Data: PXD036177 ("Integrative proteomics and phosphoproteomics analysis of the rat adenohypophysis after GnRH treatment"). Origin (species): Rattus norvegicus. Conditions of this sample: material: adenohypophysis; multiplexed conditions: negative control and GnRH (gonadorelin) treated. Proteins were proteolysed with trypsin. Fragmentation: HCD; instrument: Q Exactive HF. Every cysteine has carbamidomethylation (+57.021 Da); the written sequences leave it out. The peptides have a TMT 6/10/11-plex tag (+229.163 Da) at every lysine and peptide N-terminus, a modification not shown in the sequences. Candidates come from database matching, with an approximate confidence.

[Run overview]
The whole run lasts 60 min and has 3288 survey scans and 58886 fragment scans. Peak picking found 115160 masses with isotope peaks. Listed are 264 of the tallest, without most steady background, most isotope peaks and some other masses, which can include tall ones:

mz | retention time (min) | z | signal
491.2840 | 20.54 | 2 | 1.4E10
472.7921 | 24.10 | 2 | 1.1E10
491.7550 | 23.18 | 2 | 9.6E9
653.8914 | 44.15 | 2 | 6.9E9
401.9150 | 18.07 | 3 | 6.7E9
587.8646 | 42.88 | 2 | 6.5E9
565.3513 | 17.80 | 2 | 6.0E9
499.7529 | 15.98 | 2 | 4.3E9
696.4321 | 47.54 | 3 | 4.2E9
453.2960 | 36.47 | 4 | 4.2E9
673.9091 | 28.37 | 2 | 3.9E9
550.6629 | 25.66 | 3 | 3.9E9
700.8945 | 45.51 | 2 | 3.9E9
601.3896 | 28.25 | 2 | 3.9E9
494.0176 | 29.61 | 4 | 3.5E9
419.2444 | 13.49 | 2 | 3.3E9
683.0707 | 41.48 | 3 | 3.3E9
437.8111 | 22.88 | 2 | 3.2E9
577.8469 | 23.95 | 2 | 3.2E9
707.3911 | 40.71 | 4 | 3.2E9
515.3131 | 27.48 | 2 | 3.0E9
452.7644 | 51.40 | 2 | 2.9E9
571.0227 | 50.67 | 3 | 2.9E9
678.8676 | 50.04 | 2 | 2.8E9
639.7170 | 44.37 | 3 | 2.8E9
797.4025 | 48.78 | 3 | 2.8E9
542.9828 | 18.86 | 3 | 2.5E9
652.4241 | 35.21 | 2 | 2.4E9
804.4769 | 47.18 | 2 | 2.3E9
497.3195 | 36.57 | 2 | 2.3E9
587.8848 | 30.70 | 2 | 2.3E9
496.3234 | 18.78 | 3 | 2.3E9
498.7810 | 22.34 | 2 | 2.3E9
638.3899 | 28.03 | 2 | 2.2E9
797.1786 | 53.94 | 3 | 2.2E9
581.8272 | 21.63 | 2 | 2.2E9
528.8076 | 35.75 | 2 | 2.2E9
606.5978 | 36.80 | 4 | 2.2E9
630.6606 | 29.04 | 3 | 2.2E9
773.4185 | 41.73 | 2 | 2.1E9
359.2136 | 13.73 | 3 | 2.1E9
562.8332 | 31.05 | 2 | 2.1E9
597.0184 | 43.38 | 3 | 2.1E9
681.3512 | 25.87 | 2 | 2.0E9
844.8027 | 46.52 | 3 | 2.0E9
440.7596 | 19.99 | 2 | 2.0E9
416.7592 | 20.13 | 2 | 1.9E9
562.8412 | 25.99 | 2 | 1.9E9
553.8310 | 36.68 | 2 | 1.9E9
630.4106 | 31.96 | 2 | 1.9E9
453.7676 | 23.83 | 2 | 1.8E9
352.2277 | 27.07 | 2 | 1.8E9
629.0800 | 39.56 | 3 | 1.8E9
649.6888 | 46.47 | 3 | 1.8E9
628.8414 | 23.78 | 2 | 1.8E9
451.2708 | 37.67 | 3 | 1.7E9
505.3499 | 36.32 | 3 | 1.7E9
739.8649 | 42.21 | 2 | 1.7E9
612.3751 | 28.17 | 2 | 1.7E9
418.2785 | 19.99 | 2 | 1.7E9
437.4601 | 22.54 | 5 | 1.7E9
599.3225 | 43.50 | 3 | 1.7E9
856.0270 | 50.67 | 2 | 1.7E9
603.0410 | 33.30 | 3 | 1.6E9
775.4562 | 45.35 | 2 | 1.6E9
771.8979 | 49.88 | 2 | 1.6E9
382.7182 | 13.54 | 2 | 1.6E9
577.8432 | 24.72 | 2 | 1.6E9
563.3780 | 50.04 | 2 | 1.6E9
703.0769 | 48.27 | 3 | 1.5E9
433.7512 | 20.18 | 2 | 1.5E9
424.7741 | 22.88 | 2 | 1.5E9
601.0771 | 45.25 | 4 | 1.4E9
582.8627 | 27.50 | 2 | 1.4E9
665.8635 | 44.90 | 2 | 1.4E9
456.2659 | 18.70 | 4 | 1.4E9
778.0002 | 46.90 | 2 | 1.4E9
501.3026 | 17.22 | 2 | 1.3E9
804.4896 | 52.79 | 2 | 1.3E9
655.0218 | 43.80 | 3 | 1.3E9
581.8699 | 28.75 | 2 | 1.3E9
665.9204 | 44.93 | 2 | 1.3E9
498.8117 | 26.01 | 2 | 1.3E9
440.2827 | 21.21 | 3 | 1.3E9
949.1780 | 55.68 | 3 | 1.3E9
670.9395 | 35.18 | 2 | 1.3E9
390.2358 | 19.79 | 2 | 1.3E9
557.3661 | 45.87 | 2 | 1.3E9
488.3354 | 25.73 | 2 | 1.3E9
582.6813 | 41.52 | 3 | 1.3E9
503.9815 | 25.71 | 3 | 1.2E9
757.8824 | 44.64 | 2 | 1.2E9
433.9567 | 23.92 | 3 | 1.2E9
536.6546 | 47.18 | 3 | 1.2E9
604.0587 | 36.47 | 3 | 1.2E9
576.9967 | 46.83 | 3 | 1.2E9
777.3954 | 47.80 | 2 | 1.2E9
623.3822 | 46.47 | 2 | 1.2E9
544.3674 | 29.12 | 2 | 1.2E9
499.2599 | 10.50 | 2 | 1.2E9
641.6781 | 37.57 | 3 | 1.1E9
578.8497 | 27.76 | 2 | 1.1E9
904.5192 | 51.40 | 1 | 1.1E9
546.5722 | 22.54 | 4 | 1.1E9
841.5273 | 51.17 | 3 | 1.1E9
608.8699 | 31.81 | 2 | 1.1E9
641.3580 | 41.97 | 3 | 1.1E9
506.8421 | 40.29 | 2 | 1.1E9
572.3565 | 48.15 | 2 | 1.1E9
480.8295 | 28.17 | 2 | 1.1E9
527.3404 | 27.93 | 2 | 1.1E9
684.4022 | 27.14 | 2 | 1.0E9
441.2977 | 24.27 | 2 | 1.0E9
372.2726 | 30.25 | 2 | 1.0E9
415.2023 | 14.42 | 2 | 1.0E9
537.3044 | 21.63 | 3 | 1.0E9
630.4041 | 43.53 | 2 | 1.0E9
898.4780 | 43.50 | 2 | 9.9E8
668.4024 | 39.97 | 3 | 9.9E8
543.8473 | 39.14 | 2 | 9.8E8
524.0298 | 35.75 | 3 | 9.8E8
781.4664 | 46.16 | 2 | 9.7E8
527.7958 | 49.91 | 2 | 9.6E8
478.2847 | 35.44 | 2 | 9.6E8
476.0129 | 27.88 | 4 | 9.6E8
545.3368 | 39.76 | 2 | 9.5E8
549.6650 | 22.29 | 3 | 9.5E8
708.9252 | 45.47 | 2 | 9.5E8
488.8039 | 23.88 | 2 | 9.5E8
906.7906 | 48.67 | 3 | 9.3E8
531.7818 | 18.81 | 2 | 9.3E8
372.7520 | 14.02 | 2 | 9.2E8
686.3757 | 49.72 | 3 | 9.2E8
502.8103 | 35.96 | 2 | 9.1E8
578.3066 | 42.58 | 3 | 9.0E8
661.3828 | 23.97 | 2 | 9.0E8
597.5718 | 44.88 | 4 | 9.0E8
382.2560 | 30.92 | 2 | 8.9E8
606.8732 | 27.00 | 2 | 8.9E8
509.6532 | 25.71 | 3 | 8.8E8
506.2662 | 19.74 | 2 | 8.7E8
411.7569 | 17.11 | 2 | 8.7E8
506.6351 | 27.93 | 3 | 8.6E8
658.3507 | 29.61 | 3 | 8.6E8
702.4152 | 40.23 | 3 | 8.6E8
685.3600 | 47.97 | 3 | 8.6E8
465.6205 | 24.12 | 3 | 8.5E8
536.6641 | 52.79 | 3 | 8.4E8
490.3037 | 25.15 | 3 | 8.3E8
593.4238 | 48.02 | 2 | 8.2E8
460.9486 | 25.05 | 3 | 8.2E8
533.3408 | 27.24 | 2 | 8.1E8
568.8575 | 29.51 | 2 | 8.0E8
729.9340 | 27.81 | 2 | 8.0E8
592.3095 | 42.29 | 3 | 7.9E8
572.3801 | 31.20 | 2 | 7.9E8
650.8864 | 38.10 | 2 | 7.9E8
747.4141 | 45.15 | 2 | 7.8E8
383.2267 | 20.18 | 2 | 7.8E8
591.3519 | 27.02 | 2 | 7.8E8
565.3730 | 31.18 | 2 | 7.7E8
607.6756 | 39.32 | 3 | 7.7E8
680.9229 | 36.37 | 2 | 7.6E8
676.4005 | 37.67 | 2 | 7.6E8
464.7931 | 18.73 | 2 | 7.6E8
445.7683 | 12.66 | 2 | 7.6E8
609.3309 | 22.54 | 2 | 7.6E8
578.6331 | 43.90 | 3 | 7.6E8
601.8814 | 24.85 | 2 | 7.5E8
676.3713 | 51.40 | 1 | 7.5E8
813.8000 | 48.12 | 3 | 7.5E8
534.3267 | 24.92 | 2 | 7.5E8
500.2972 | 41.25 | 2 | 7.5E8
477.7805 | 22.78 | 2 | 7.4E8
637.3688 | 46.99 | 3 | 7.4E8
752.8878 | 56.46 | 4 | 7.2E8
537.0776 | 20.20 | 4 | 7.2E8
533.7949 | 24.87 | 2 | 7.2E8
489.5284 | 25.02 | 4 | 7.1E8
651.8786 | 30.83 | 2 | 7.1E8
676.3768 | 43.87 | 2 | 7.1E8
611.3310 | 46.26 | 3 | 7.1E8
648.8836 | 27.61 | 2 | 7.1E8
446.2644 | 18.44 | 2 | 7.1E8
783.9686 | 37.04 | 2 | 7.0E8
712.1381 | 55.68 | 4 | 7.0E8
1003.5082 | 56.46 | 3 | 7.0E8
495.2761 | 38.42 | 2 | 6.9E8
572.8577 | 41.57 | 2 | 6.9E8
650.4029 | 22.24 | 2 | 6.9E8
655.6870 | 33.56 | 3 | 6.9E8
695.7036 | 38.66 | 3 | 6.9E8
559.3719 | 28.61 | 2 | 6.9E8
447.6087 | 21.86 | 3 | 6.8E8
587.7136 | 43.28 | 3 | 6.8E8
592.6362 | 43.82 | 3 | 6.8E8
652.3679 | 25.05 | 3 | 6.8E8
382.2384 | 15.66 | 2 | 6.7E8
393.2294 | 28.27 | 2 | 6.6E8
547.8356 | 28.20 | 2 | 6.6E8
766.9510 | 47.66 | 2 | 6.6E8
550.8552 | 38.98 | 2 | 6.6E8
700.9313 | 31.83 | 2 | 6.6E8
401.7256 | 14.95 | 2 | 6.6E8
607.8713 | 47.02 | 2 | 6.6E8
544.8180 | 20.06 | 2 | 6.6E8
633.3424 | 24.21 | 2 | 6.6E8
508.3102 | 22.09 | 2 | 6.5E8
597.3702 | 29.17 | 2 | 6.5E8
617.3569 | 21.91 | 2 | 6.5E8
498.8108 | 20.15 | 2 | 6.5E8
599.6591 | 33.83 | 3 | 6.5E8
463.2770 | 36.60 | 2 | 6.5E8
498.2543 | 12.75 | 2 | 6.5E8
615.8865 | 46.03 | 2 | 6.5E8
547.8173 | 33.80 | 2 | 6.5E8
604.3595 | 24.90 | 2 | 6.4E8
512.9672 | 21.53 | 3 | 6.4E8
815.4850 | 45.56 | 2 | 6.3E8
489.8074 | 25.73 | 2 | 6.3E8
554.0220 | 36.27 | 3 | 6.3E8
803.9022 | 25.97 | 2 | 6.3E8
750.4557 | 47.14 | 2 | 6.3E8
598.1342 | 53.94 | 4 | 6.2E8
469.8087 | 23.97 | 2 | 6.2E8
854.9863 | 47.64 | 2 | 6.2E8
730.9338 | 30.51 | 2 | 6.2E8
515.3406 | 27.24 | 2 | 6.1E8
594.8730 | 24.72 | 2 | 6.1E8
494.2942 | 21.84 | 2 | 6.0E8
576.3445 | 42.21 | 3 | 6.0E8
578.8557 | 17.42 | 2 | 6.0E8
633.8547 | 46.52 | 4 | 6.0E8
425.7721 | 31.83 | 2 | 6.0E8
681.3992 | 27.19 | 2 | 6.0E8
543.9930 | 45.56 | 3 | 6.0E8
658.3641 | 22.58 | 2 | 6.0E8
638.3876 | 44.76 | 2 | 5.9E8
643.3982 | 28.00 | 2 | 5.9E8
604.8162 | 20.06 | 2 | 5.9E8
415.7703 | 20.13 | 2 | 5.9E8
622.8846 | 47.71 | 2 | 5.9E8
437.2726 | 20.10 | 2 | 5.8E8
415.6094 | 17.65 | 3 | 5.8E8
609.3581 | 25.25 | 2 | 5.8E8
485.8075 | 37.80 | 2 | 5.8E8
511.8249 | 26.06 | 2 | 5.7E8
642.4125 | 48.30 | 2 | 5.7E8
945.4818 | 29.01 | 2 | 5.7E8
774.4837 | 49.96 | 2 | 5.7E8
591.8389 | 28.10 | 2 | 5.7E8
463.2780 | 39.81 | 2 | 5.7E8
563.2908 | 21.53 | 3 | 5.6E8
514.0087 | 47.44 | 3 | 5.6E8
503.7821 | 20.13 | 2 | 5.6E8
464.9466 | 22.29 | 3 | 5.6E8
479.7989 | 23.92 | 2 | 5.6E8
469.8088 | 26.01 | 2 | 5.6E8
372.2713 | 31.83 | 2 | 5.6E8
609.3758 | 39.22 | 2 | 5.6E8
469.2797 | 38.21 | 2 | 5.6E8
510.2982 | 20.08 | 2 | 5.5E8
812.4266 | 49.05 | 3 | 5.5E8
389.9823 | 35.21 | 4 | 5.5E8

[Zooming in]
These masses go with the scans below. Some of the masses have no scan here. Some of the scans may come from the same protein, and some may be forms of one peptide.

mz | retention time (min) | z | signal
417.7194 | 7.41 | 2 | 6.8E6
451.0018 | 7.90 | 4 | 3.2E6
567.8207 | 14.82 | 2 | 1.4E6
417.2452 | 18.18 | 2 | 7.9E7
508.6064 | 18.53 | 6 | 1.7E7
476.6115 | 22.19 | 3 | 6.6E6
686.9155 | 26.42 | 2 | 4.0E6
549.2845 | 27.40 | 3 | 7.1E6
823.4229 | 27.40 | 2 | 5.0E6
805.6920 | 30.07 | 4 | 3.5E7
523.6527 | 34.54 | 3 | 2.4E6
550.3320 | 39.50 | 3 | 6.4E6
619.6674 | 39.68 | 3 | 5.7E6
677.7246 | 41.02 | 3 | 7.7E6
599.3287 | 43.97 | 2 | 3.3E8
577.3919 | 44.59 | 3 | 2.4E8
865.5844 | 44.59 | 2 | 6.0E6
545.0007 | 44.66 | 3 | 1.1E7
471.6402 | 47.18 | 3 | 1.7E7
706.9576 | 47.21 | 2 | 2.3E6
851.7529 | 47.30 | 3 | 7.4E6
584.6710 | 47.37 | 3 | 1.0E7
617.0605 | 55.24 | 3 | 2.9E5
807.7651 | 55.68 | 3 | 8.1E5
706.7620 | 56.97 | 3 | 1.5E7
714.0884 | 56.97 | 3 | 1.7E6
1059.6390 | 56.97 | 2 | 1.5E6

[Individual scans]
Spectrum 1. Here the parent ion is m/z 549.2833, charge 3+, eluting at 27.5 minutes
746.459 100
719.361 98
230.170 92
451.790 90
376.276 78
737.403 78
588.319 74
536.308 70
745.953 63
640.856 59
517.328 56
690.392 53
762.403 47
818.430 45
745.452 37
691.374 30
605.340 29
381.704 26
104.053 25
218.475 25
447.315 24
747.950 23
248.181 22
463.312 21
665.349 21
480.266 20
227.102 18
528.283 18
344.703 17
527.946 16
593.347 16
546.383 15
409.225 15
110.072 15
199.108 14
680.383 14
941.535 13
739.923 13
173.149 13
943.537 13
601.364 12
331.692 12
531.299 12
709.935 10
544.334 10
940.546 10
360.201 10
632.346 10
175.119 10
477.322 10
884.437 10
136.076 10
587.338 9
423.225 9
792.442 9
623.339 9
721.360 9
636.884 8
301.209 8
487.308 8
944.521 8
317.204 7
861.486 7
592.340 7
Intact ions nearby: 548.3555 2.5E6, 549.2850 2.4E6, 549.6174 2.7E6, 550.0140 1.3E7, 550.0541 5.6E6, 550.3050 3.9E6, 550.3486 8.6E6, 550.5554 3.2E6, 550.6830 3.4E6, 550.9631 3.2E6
Candidate: SYLSGM[+15.9949]PECK
Posterior probability: 0.99
Identified fragments:
- 376.276: y1
- 536.308: y2
- 665.349: y3
- 762.403: y4
- 381.704: y4(2+)
- 317.204: b1
- 480.266: b2
- 593.347: b3
- 680.383: b4
- 737.403: b5
- 884.437: b6
- 104.053: immonium M
- 136.076: immonium Y
- 230.170: whole tag
Looks chimeric with: ATEGMVVADKNCSK (4+, m/z 550.06): y2 463.312, b3 531.299, b4 588.319, y3 623.339, b5 719.361, b6 818.430

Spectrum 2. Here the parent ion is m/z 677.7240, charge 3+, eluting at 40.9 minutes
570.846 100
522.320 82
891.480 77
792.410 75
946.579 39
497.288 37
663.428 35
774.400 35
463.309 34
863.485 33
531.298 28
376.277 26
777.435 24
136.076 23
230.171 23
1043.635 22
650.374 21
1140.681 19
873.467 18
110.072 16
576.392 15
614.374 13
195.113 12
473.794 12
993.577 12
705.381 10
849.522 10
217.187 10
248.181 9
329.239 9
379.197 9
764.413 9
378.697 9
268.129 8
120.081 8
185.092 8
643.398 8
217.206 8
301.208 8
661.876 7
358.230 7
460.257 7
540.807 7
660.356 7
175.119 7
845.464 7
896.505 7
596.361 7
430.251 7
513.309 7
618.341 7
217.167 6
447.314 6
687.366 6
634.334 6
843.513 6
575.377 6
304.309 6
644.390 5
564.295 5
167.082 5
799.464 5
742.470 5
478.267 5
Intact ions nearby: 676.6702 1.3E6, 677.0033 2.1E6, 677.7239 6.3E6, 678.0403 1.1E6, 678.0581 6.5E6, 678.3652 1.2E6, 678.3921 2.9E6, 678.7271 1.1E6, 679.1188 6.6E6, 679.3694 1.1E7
Candidate: AGPYSSVPPPSVSLSK
Posterior probability: 0.99
Identified fragments:
- 376.277: y1
- 463.309: y2
- 576.392: y3
- 663.428: y4
- 849.522: y6
- 946.579: y7
- 473.794: y7(2+)
- 1043.635: y8
- 522.320: y8(2+)
- 1140.681: y9
- 570.846: y9(2+)
- 301.208: b1
- 358.230: b2
- 618.341: b4
- 705.381: b5
- 792.410: b6
- 891.480: b7
- 513.309: y8-H2O(2+)
- 687.366: b5-H2O
- 774.400: b6-H2O
- 873.467: b7-H2O
- 764.413: a6
- 863.485: a7
- 167.082: internal PS-H2O
- 185.092: internal PS
- 195.113: internal PP
- 379.197: internal PPPS
- 478.267: internal PPPSV
- 136.076: immonium Y
- 230.171: whole tag

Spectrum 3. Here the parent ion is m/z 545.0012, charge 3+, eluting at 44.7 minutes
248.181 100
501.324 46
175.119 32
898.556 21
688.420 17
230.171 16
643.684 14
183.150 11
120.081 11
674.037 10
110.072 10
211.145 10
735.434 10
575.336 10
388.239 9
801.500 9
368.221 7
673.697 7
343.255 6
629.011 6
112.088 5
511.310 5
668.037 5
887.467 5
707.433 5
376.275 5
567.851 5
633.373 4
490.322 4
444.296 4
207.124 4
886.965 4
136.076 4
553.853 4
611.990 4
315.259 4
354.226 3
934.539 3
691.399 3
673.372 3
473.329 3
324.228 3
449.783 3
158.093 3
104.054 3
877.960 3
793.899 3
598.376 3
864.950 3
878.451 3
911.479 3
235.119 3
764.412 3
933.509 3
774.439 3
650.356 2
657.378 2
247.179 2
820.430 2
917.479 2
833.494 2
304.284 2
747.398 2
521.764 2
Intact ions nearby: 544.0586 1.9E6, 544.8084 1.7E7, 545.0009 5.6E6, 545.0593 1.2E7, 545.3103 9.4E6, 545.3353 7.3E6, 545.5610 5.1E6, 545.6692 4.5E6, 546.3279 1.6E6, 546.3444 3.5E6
Candidate: SAIPHPLIMGVIR
Posterior probability: 0.99
Identified fragments:
- 175.119: y1
- 444.296: y4
- 575.336: y5
- 688.420: y6
- 801.500: y7
- 898.556: y8
- 449.783: y8(2+)
- 388.239: b2
- 501.324: b3
- 598.376: b4
- 735.434: b5
- 368.221: b5(2+)
- 158.093: y1-NH3
- 473.329: a3
- 324.228: internal PLI
- 104.054: immonium M
- 110.072: immonium H
- 112.088: immonium R-NH3
- 230.171: whole tag

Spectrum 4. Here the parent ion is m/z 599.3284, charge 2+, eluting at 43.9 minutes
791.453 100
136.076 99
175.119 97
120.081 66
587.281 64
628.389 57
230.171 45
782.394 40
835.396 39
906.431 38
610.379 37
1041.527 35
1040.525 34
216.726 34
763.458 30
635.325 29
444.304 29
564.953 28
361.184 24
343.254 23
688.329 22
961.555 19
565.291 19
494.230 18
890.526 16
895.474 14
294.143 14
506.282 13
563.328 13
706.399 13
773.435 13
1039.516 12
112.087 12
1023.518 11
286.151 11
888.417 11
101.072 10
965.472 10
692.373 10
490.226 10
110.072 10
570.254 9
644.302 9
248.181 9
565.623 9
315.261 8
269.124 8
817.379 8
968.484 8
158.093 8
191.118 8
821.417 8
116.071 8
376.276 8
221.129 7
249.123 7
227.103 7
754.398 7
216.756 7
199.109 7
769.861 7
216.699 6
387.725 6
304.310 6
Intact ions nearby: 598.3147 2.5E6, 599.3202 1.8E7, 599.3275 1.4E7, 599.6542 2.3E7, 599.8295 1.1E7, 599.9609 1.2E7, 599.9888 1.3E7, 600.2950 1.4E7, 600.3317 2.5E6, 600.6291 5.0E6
Candidate: FEEFLQR
Posterior probability: 0.99
Identified fragments:
- 175.119: y1
- 563.328: y4
- 692.373: y5
- 821.417: y6
- 506.282: b2
- 635.325: b3
- 782.394: b4
- 895.474: b5
- 158.093: y1-NH3
- 286.151: y2-NH3
- 754.398: a4
- 101.072: immonium Q
- 112.087: immonium R-NH3
- 120.081: immonium F
- 230.171: whole tag
Looks chimeric with: ITPSYVAFTPEGER (3+, m/z 599.32): y3 361.184, b2 444.304, y4 490.226, y5 587.281, b4 628.389, y6 688.329, b5 791.453, y7 835.396, b6 890.526, y8 906.431, b7 961.555

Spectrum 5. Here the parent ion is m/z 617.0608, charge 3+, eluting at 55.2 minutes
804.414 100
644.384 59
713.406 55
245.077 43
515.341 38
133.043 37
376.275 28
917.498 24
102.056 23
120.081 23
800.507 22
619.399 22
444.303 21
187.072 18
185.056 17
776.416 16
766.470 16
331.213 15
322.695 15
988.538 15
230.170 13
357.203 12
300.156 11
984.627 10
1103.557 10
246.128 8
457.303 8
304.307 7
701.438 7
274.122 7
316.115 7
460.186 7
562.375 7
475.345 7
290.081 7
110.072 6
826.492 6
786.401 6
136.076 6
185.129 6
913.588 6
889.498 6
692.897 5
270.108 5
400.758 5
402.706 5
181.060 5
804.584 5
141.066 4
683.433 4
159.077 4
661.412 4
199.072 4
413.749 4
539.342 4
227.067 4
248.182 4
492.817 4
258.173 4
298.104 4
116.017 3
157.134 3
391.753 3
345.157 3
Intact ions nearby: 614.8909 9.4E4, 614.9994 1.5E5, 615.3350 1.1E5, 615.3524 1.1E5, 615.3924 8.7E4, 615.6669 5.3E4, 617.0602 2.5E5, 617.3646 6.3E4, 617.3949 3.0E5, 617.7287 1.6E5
Candidate: LVTGTVLAVFGSVK
Posterior probability: 0.98
Identified fragments:
- 376.275: y1
- 475.345: y2
- 562.375: y3
- 619.399: y4
- 766.470: y5
- 701.438: b5
- 800.507: b6
- 913.588: b7
- 984.627: b8
- 683.433: b5-H2O
- 120.081: immonium F
- 230.170: whole tag

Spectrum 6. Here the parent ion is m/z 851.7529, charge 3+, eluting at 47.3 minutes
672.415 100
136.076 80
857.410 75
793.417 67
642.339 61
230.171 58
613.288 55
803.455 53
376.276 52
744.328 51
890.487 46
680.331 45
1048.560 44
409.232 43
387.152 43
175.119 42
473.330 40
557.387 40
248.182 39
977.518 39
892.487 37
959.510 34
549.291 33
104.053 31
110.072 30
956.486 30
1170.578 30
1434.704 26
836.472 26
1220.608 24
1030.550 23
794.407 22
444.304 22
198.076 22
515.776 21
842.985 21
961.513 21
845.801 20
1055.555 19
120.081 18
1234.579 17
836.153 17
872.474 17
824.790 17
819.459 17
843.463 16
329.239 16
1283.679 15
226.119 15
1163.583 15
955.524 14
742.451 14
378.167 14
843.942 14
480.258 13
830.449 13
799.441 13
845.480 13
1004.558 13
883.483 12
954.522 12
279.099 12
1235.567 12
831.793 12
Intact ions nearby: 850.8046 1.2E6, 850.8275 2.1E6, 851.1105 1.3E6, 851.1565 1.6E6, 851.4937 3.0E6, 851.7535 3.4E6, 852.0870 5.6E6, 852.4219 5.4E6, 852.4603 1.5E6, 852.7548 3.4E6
Candidate: TIIDMSSAN[+0.9840]GVDYVIMGM[+15.9949]PHR
Posterior probability: 0.95
Identified fragments:
- 175.119: y1
- 409.232: y3
- 613.288: y5
- 744.328: y6
- 857.410: y7
- 956.486: y8
- 1234.579: y10
- 444.304: b2
- 557.387: b3
- 672.415: b4
- 803.455: b5
- 890.487: b6
- 977.518: b7
- 1048.560: b8
- 1163.583: b9
- 1220.608: b10
- 1434.704: b12
- 549.291: y5-CH4SO
- 680.331: y6-CH4SO
- 793.417: y7-CH4SO
- 892.487: y8-CH4SO
- 1055.555: y9-CH4SO
- 1170.578: y10-CH4SO
- 872.474: b6-H2O
- 959.510: b7-H2O
- 1030.550: b8-H2O
- 279.099: internal DY
- 378.167: internal VDY
- 387.152: internal N[+0.9840]GVD
- 104.053: immonium M
- 110.072: immonium H
- 136.076: immonium Y
- 230.171: whole tag

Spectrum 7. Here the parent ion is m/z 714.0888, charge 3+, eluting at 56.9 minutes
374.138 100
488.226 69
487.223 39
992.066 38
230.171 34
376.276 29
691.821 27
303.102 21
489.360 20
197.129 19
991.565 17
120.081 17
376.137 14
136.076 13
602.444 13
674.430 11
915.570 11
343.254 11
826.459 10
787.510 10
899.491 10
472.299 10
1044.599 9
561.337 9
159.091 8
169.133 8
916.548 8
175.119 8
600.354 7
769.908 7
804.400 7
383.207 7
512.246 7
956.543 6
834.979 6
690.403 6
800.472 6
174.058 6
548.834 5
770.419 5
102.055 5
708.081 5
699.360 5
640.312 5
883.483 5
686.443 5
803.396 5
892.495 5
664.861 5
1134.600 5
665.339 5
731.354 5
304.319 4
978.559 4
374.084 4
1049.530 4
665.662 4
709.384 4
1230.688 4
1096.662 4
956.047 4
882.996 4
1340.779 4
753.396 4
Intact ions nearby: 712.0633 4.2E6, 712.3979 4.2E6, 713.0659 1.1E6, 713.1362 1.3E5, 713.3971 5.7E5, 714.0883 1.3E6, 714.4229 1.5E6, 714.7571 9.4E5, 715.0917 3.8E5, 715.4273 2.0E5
Candidate: IEQLSPFPFDLLLK + a sodium ion in place of a proton (+21.982 Da) (site open)
Posterior probability: 0.90
Identified fragments:
- 376.276: y1
- 489.360: y2
- 602.444: y3
- 1096.662: y7
- 548.834: y7(2+)
- 1340.779: y9
- 834.979: y12(2+)
- 899.491: y13(2+)
- 343.254: b1
- 472.299: b2
- 600.354: b3
- 800.472: b5
- 1044.599: b7
- 826.459: y12-NH3(2+)
- 708.081: p-H2O(3+)
- 102.055: immonium E
- 120.081: immonium F
- 230.171: whole tag

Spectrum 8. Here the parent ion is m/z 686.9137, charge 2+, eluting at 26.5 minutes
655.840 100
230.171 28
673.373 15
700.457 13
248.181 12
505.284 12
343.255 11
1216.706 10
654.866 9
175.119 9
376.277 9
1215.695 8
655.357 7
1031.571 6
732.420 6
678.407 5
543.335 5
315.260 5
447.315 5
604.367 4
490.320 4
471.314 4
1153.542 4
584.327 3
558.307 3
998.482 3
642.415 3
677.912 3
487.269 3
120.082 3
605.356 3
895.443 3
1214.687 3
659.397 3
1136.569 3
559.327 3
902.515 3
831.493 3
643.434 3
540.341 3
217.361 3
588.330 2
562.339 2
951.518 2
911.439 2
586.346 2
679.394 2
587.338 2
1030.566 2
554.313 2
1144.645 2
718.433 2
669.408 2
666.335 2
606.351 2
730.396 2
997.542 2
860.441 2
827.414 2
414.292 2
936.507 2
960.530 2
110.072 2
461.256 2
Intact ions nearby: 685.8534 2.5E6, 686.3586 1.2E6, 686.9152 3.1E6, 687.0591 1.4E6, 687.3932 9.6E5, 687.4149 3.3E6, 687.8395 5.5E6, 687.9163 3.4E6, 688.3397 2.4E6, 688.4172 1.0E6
Candidate: LQSN[+0.9840]GPVAK
Posterior probability: 0.98
Identified fragments:
- 376.277: y1
- 447.315: y2
- 643.434: y4
- 700.457: y5
- 902.515: y7
- 1030.566: y8
- 343.255: b1
- 471.314: b2
- 673.373: b4
- 730.396: b5
- 540.341: b3-H2O
- 655.357: b4-H2O
- 315.260: a1
- 677.912: p-H2O(2+)
- 678.407: p-NH3(2+)
- 230.171: whole tag

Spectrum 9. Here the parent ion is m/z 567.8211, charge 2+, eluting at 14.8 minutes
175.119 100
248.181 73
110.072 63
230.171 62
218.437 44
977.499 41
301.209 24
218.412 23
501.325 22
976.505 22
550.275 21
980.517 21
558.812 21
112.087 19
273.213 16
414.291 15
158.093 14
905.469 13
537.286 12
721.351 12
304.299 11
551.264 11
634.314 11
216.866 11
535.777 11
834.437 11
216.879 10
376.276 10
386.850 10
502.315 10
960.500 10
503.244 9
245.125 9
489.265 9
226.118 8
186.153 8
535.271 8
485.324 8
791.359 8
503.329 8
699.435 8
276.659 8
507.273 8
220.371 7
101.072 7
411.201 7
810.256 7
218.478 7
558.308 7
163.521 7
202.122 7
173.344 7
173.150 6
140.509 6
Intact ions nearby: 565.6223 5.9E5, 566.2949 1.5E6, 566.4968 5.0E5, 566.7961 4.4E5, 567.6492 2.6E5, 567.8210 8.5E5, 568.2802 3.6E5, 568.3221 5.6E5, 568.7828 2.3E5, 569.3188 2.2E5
Candidate: ALSPTSSSR
Posterior probability: 0.98
Identified fragments:
- 175.119: y1
- 634.314: y6
- 721.351: y7
- 834.437: y8
- 301.209: b1
- 414.291: b2
- 501.325: b3
- 699.435: b5
- 158.093: y1-NH3
- 245.125: y2-NH3
- 273.213: a1
- 558.812: p-H2O(2+)
- 112.087: immonium R-NH3
- 230.171: whole tag

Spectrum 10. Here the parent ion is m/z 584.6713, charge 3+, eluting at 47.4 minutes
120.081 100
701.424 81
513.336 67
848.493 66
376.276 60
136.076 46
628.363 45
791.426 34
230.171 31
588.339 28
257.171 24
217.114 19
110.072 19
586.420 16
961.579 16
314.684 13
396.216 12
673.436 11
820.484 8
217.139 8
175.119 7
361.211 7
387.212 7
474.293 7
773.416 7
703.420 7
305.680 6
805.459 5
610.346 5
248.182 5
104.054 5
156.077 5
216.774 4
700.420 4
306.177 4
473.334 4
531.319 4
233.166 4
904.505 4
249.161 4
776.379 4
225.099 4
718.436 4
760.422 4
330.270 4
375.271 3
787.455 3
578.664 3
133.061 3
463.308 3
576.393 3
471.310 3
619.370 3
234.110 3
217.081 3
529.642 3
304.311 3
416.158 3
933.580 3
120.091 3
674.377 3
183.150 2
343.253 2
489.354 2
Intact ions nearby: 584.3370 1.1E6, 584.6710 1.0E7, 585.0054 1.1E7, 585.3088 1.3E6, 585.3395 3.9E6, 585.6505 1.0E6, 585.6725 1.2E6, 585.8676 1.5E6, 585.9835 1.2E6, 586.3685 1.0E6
Candidate: MIGGLFIYN[+0.9840]HK
Posterior probability: 0.99
Identified fragments:
- 376.276: y1
- 513.336: y2
- 257.171: y2(2+)
- 628.363: y3
- 314.684: y3(2+)
- 791.426: y4
- 396.216: y4(2+)
- 904.505: y5
- 361.211: b1
- 474.293: b2
- 531.319: b3
- 588.339: b4
- 701.424: b5
- 848.493: b6
- 961.579: b7
- 773.416: y4-H2O
- 933.580: a7
- 578.664: p-H2O(3+)
- 416.158: internal YN[+0.9840]H
- 104.054: immonium M
- 110.072: immonium H
- 120.081: immonium F
- 136.076: immonium Y
- 230.171: whole tag

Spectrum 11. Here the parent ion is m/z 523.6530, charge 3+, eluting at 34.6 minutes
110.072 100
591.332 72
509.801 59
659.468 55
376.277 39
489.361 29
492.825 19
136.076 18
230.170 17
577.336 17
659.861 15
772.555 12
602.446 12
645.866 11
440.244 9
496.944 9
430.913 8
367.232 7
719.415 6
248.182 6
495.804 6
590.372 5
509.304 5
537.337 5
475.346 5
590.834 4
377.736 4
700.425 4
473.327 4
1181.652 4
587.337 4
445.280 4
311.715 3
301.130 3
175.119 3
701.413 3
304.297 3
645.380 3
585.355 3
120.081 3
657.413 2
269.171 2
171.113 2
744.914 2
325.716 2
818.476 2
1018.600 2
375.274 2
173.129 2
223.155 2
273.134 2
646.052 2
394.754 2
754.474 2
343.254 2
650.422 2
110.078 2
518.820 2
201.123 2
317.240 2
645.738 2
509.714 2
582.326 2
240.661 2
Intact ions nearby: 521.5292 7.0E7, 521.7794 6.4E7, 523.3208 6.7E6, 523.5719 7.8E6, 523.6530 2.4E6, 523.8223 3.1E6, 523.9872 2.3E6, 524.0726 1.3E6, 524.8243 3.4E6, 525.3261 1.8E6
Candidate: IHGITVEDVK
Posterior probability: 0.99
Identified fragments:
- 376.277: y1
- 475.346: y2
- 590.372: y3
- 719.415: y4
- 818.476: y5
- 343.254: b1
- 240.661: b2(2+)
- 537.337: b3
- 269.171: b3(2+)
- 650.422: b4
- 325.716: b4(2+)
- 701.413: y4-H2O
- 367.232: b5-H2O(2+)
- 110.072: immonium H
- 230.170: whole tag

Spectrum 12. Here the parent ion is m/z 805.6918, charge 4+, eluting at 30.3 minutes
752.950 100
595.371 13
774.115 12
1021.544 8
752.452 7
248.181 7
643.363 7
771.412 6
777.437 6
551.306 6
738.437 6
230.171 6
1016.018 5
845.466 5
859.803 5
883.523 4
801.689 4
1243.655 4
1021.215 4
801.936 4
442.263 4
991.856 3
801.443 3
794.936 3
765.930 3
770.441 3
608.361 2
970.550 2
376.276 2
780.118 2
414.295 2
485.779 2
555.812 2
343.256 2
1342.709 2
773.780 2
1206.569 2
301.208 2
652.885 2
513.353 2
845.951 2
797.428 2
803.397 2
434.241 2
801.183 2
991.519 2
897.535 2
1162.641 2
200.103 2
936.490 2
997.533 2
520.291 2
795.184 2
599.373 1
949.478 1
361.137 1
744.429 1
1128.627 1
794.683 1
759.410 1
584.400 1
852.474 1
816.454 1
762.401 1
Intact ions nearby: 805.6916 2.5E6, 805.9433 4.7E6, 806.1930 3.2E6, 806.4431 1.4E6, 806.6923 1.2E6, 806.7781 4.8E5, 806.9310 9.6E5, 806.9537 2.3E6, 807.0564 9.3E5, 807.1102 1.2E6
Candidate: unidentified

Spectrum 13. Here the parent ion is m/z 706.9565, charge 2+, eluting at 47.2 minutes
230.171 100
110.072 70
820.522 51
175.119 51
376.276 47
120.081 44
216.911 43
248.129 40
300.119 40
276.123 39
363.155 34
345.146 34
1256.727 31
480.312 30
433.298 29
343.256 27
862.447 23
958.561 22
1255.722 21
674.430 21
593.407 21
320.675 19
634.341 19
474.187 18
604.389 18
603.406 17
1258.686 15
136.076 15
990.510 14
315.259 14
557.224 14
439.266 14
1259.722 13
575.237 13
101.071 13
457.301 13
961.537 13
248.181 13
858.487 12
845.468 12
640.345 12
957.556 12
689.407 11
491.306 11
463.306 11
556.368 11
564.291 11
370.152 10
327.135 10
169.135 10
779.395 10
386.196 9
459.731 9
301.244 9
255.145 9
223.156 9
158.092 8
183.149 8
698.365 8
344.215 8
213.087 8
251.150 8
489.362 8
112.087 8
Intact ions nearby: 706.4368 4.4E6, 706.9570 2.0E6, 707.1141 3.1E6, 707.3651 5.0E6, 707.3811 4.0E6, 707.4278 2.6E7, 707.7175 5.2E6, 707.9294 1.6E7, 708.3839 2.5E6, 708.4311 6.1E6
Candidate: IHIPFISK
Posterior probability: 0.95
Identified fragments:
- 376.276: y1
- 463.306: y2
- 820.522: y5
- 343.256: b1
- 480.312: b2
- 593.407: b3
- 315.259: a1
- 110.072: immonium H
- 120.081: immonium F
- 230.171: whole tag

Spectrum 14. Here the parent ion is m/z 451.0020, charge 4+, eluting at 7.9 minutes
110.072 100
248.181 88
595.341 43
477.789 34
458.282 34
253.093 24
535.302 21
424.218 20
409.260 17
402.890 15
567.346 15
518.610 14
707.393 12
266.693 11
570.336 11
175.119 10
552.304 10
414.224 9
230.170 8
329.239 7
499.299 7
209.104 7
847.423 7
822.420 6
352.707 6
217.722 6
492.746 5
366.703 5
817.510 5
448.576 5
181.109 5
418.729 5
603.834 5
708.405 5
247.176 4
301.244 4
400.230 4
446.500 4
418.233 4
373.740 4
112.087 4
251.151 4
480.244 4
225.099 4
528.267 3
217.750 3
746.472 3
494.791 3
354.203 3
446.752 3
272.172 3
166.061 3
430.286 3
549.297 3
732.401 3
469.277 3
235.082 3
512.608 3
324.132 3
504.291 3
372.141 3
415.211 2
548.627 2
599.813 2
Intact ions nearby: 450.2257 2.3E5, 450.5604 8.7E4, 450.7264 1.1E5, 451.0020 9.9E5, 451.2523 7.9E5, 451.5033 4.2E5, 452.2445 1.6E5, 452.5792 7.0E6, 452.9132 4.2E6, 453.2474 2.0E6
Candidate: unknown

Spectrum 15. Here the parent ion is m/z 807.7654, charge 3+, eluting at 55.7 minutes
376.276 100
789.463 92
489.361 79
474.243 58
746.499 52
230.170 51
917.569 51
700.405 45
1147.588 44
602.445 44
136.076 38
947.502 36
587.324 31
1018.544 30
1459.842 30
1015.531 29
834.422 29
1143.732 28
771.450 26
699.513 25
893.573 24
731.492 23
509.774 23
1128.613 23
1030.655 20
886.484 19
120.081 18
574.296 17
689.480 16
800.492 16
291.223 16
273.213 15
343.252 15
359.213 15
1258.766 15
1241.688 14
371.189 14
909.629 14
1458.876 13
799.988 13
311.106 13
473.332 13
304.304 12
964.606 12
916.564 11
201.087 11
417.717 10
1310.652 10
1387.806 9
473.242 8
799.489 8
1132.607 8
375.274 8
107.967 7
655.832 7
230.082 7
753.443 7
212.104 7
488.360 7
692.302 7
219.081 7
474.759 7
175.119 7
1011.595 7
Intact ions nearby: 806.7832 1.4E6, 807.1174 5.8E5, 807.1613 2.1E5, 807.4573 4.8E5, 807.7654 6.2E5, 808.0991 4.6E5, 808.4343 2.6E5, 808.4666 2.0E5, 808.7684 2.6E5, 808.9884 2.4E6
Candidate: TVDW[+31.9898]ALAEYM[+15.9949]AFGSLLK
Posterior probability: 0.85
Identified fragments:
- 376.276: y1
- 489.361: y2
- 602.445: y3
- 689.480: y4
- 746.499: y5
- 893.573: y6
- 964.606: y7
- 834.422: b5
- 947.502: b6
- 1018.544: b7
- 1147.588: b8
- 1310.652: b9
- 120.081: immonium F
- 136.076: immonium Y
- 230.170: whole tag

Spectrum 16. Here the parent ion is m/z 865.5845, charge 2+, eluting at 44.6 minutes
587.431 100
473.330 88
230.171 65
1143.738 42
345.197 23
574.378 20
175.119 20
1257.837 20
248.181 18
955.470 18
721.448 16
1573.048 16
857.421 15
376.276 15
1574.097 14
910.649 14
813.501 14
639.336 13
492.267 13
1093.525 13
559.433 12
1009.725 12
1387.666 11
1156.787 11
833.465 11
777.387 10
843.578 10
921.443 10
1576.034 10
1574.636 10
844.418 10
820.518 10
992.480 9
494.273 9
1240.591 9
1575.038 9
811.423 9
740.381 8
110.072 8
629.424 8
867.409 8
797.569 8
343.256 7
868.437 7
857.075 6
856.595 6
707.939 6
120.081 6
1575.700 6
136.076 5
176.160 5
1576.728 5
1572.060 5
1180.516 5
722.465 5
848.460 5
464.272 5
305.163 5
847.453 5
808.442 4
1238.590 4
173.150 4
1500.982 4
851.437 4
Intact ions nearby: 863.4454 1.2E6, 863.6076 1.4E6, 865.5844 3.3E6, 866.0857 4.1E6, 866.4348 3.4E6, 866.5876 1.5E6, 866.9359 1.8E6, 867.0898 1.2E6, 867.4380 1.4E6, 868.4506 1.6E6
Candidate: KPLIVFTPK
Posterior probability: 0.99
Identified fragments:
- 376.276: y1
- 473.330: y2
- 574.378: y3
- 721.448: y4
- 820.518: y5
- 1143.738: y8
- 587.431: b1
- 797.569: b3
- 910.649: b4
- 1009.725: b5
- 1156.787: b6
- 1257.837: b7
- 629.424: b7(2+)
- 559.433: a1
- 857.075: p-NH3(2+)
- 120.081: immonium F
- 230.171: whole tag

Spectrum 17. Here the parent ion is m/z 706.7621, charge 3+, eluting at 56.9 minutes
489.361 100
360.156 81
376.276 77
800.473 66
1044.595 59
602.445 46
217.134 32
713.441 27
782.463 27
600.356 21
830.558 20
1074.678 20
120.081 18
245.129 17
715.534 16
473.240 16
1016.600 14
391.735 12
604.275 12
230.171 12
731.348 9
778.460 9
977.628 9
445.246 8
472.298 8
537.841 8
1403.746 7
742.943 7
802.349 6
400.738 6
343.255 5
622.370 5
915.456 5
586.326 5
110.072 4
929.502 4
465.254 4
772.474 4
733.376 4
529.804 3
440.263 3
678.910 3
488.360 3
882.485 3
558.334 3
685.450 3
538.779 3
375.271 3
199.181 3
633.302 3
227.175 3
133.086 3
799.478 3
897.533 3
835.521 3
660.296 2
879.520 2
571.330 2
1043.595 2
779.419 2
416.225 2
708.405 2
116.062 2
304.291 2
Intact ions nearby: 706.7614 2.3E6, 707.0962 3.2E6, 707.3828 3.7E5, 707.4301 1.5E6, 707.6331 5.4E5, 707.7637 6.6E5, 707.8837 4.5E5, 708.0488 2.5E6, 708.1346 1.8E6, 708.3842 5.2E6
Against scan 7, this peptide measures about 21.98 Da lighter. Recurring here: scan 7's b1, b2, b3, b5, b7, y1, y2 and y3. Shifted by that mass, divided by the ion's charge: that scan's y7 to 1074.678, y7(2+) to 537.841.
Candidate: IEQLSPFPFDLLLK
Posterior probability: 0.99
Identified fragments:
- 376.276: y1
- 489.361: y2
- 602.445: y3
- 715.534: y4
- 830.558: y5
- 977.628: y6
- 1074.678: y7
- 537.841: y7(2+)
- 343.255: b1
- 472.298: b2
- 600.356: b3
- 713.441: b4
- 800.473: b5
- 897.533: b6
- 1044.595: b7
- 1403.746: b10
- 782.463: b5-H2O
- 879.520: b6-H2O
- 685.450: a4
- 772.474: a5
- 1016.600: a7
- 199.181: internal LL-CO
- 217.134: internal PF-CO
- 227.175: internal LL
- 245.129: internal PF
- 360.156: internal PFD
- 445.246: internal LSPF
- 473.240: internal PFDL
- 586.326: internal PFDLL
- 604.275: internal PFPFD
- 120.081: immonium F
- 230.171: whole tag

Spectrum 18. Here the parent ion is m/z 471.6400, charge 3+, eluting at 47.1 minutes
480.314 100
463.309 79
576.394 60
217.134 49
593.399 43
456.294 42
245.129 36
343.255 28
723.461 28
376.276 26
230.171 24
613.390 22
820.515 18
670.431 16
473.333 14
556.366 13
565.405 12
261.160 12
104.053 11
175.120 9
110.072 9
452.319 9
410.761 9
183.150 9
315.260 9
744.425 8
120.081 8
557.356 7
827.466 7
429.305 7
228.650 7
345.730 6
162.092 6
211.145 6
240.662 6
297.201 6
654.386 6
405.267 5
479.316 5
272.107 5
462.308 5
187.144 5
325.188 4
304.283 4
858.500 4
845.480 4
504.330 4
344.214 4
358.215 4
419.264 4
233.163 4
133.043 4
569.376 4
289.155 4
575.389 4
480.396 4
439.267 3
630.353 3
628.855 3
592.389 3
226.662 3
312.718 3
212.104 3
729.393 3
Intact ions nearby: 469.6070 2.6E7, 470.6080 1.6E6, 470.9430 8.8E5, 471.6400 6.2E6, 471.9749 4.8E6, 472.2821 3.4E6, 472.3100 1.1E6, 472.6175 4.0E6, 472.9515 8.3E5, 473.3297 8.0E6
Same neutral mass as scan 13, in a different charge state and at about the same time. Shared peaks include that scan's b1, b2, b3, y1, y2 and y5.
Candidate: IHIPFISK
Posterior probability: 0.99
Identified fragments:
- 376.276: y1
- 463.309: y2
- 576.394: y3
- 723.461: y4
- 820.515: y5
- 410.761: y5(2+)
- 343.255: b1
- 480.314: b2
- 240.662: b2(2+)
- 593.399: b3
- 297.201: b3(2+)
- 345.730: b4(2+)
- 419.264: b5(2+)
- 462.308: b2-H2O
- 575.389: b3-H2O
- 315.260: a1
- 452.319: a2
- 565.405: a3
- 183.150: internal IP-CO
- 211.145: internal IP
- 217.134: internal PF-CO
- 233.163: internal FI-CO
- 245.129: internal PF
- 261.160: internal FI
- 358.215: internal IPF
- 110.072: immonium H
- 120.081: immonium F
- 230.171: whole tag

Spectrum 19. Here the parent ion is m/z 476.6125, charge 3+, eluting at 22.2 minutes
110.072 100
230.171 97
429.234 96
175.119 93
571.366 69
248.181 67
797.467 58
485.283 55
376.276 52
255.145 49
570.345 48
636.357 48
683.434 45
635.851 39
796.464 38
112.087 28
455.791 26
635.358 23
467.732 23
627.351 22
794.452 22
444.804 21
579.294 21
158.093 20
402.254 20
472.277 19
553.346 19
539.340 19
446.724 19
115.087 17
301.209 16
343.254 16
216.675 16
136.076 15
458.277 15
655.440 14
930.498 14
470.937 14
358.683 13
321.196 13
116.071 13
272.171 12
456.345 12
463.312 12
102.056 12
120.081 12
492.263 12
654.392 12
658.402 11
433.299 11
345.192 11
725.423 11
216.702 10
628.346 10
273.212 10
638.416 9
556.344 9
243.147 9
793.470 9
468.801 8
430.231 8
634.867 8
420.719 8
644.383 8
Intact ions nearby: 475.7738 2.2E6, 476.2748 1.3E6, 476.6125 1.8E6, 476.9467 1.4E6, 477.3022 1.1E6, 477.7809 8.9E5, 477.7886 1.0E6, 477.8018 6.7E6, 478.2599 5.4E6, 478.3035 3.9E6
Candidate: LLDSERPVNR
Posterior probability: 0.99
Identified fragments:
- 175.119: y1
- 485.283: y4
- 243.147: y4(2+)
- 321.196: y5(2+)
- 429.234: y7(2+)
- 343.254: b1
- 456.345: b2
- 571.366: b3
- 658.402: b4
- 472.277: b6(2+)
- 570.345: b8(2+)
- 627.351: b9(2+)
- 158.093: y1-NH3
- 420.719: y7-NH3(2+)
- 553.346: b3-H2O
- 470.937: p-NH3(3+)
- 102.056: immonium E
- 112.087: immonium R-NH3
- 230.171: whole tag

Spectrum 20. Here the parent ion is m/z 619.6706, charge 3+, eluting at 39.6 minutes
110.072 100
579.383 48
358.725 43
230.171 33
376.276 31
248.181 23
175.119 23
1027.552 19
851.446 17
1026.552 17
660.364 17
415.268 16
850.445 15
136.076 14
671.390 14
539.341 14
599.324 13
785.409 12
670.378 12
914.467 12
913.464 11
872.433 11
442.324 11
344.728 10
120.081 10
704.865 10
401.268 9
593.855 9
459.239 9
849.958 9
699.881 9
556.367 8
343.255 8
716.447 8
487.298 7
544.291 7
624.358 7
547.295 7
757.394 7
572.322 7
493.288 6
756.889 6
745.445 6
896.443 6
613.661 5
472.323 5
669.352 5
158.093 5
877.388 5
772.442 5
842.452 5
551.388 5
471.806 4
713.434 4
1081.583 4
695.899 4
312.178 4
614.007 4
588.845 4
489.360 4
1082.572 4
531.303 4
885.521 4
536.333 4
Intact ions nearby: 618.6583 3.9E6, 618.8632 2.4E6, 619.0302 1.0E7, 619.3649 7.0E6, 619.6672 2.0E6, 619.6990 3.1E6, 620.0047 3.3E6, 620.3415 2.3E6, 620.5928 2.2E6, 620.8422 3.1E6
Candidate: NDIVSARPDEWLGR
Posterior probability: 0.90
Identified fragments:
- 175.119: y1
- 531.303: y4
- 872.433: y7
- 699.881: y12(2+)
- 757.394: y13(2+)
- 459.239: b2
- 572.322: b3
- 671.390: b4
- 493.288: b7(2+)
- 599.324: b9(2+)
- 756.889: b11(2+)
- 158.093: y1-NH3
- 613.661: p-H2O(3+)
- 230.171: whole tag
Looks chimeric with: LVHHILQDMYK (3+, m/z 619.03): y1 376.276, b2 442.324, y2 539.341, b3 579.383, y3 670.378, y4 785.409, y5 913.464, y6 1026.552

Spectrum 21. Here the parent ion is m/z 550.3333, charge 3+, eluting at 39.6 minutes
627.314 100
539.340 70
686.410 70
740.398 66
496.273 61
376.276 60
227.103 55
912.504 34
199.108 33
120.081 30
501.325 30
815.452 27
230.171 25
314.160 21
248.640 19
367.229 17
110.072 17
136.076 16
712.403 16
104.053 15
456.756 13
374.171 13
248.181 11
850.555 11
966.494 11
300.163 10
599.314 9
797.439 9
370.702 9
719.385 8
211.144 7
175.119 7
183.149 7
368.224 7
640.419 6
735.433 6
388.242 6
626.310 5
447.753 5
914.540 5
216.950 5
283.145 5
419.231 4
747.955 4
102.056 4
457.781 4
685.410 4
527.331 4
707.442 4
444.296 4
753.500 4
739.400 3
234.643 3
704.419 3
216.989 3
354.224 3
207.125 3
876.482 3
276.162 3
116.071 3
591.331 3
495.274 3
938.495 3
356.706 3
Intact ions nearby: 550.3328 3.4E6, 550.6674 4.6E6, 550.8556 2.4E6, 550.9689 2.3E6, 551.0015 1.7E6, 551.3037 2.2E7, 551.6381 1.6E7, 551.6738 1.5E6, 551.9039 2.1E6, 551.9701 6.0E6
Compared with scan 3, the neutral mass is about 16.00 Da heavier. The peaks in common include that scan's b2, b3, b5, b5(2+), y1 and y4. Moved by the same mass, divided by the ion's charge: that scan's y5 to 591.331, y6 to 704.419, y8 to 914.540, y8(2+) to 457.781.
Candidate: SAIPHPLIM[+15.9949]GVIR
Posterior probability: 0.90
Identified fragments:
- 175.119: y1
- 444.296: y4
- 591.331: y5
- 704.419: y6
- 914.540: y8
- 457.781: y8(2+)
- 388.242: b2
- 501.325: b3
- 735.433: b5
- 368.224: b5(2+)
- 527.331: y5-CH4SO
- 640.419: y6-CH4SO
- 753.500: y7-CH4SO
- 850.555: y8-CH4SO
- 707.442: a5
- 104.053: immonium M
- 110.072: immonium H
- 230.171: whole tag
Looks chimeric with: HEMLPEFYK (3+, m/z 551.30): y1 376.276, b2 496.273, y2 539.340, b3 627.314, y3 686.410, b4 740.398, y4 815.452, y5 912.504, b6 966.494

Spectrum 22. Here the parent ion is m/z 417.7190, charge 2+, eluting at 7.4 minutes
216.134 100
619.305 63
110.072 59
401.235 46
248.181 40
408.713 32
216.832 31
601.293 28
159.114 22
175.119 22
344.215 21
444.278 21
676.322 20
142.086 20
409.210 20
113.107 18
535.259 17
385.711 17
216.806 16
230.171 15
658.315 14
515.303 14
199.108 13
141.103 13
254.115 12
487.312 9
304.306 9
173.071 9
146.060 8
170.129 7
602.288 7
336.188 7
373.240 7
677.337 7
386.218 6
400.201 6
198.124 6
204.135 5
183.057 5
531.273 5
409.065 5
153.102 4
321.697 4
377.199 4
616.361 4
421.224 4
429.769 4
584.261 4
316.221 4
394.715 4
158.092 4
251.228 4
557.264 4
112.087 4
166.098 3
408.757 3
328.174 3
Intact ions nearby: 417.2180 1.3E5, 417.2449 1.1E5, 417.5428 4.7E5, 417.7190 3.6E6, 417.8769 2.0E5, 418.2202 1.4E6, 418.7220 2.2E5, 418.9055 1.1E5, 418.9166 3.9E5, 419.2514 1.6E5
Candidate: no confident match

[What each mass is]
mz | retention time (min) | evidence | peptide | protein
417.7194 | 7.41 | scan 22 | unknown | -
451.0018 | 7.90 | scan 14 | unknown | -
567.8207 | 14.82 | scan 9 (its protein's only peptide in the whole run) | ALSPTSSSR | Unc13b (rests on one peptide)
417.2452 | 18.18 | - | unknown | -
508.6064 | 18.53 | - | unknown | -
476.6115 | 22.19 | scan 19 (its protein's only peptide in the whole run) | LLDSERPVNR | Sulf2 (rests on one peptide)
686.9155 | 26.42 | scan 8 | LQSN[+0.9840]GPVAK | Nolc1
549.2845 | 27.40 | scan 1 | SYLSGM[+15.9949]PECK | Ap2m1
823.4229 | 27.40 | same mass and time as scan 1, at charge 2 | SYLSGM[+15.9949]PECK | Ap2m1
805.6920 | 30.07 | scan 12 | unknown | -
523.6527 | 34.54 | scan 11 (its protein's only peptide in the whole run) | IHGITVEDVK | C8a (rests on one peptide)
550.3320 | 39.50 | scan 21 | SAIPHPLIM[+15.9949]GVIR | Cops2
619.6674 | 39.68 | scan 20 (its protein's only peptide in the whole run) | NDIVSARPDEWLGR | Chpf (rests on one peptide)
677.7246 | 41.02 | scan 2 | AGPYSSVPPPSVSLSK | Nolc1
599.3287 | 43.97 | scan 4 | FEEFLQR | Ogdh
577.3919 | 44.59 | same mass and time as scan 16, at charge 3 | KPLIVFTPK | Ogdh (or a close relative)
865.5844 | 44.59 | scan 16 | KPLIVFTPK | Ogdh (or a close relative)
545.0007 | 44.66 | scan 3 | SAIPHPLIMGVIR | Cops2
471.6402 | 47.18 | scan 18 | IHIPFISK | Cops2
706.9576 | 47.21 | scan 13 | IHIPFISK | Cops2
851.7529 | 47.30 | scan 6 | TIIDMSSAN[+0.9840]GVDYVIMGM[+15.9949]PHR | Ogdh
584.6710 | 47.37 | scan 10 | MIGGLFIYN[+0.9840]HK | Ap2m1
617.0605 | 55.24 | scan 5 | LVTGTVLAVFGSVK | Pold2
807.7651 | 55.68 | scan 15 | TVDW[+31.9898]ALAEYM[+15.9949]AFGSLLK | Ogdh (or a close relative)
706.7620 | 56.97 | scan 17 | IEQLSPFPFDLLLK | Ogdh
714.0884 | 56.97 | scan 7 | IEQLSPFPFDLLLK and a sodium ion in place of a proton (+21.982 Da), position not fixed by the fragments | Ogdh
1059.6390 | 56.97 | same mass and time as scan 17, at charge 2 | IEQLSPFPFDLLLK | Ogdh

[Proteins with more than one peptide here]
- Scans 1 and 10: 2 peptides of AP-2 complex subunit mu (Ap2m1, P84092). These scans cover residues 1-11 and 204-213 of its 435 residues.
- Scans 2 and 8: 2 peptides of Nucleolar and coiled-body phosphoprotein 1 (Nolc1, P41777). These scans cover residues 68-76 and 296-311 of its 704 residues.
- Scans 3, 13, 18 and 21: 2 peptides of COP9 signalosome complex subunit 2 (Cops2, P61203). These scans cover residues 226-238 and 369-376 of its 443 residues.
- Scans 4, 6, 7, 15, 16 and 17: 5 peptides of 2-oxoglutarate dehydrogenase complex component E1 (Ogdh, Q5XI78). These scans cover residues 264-270, 292-312, 650-666, 852-860 and 930-943 of its 1023 residues. 2 of the peptides could also come from a close relative.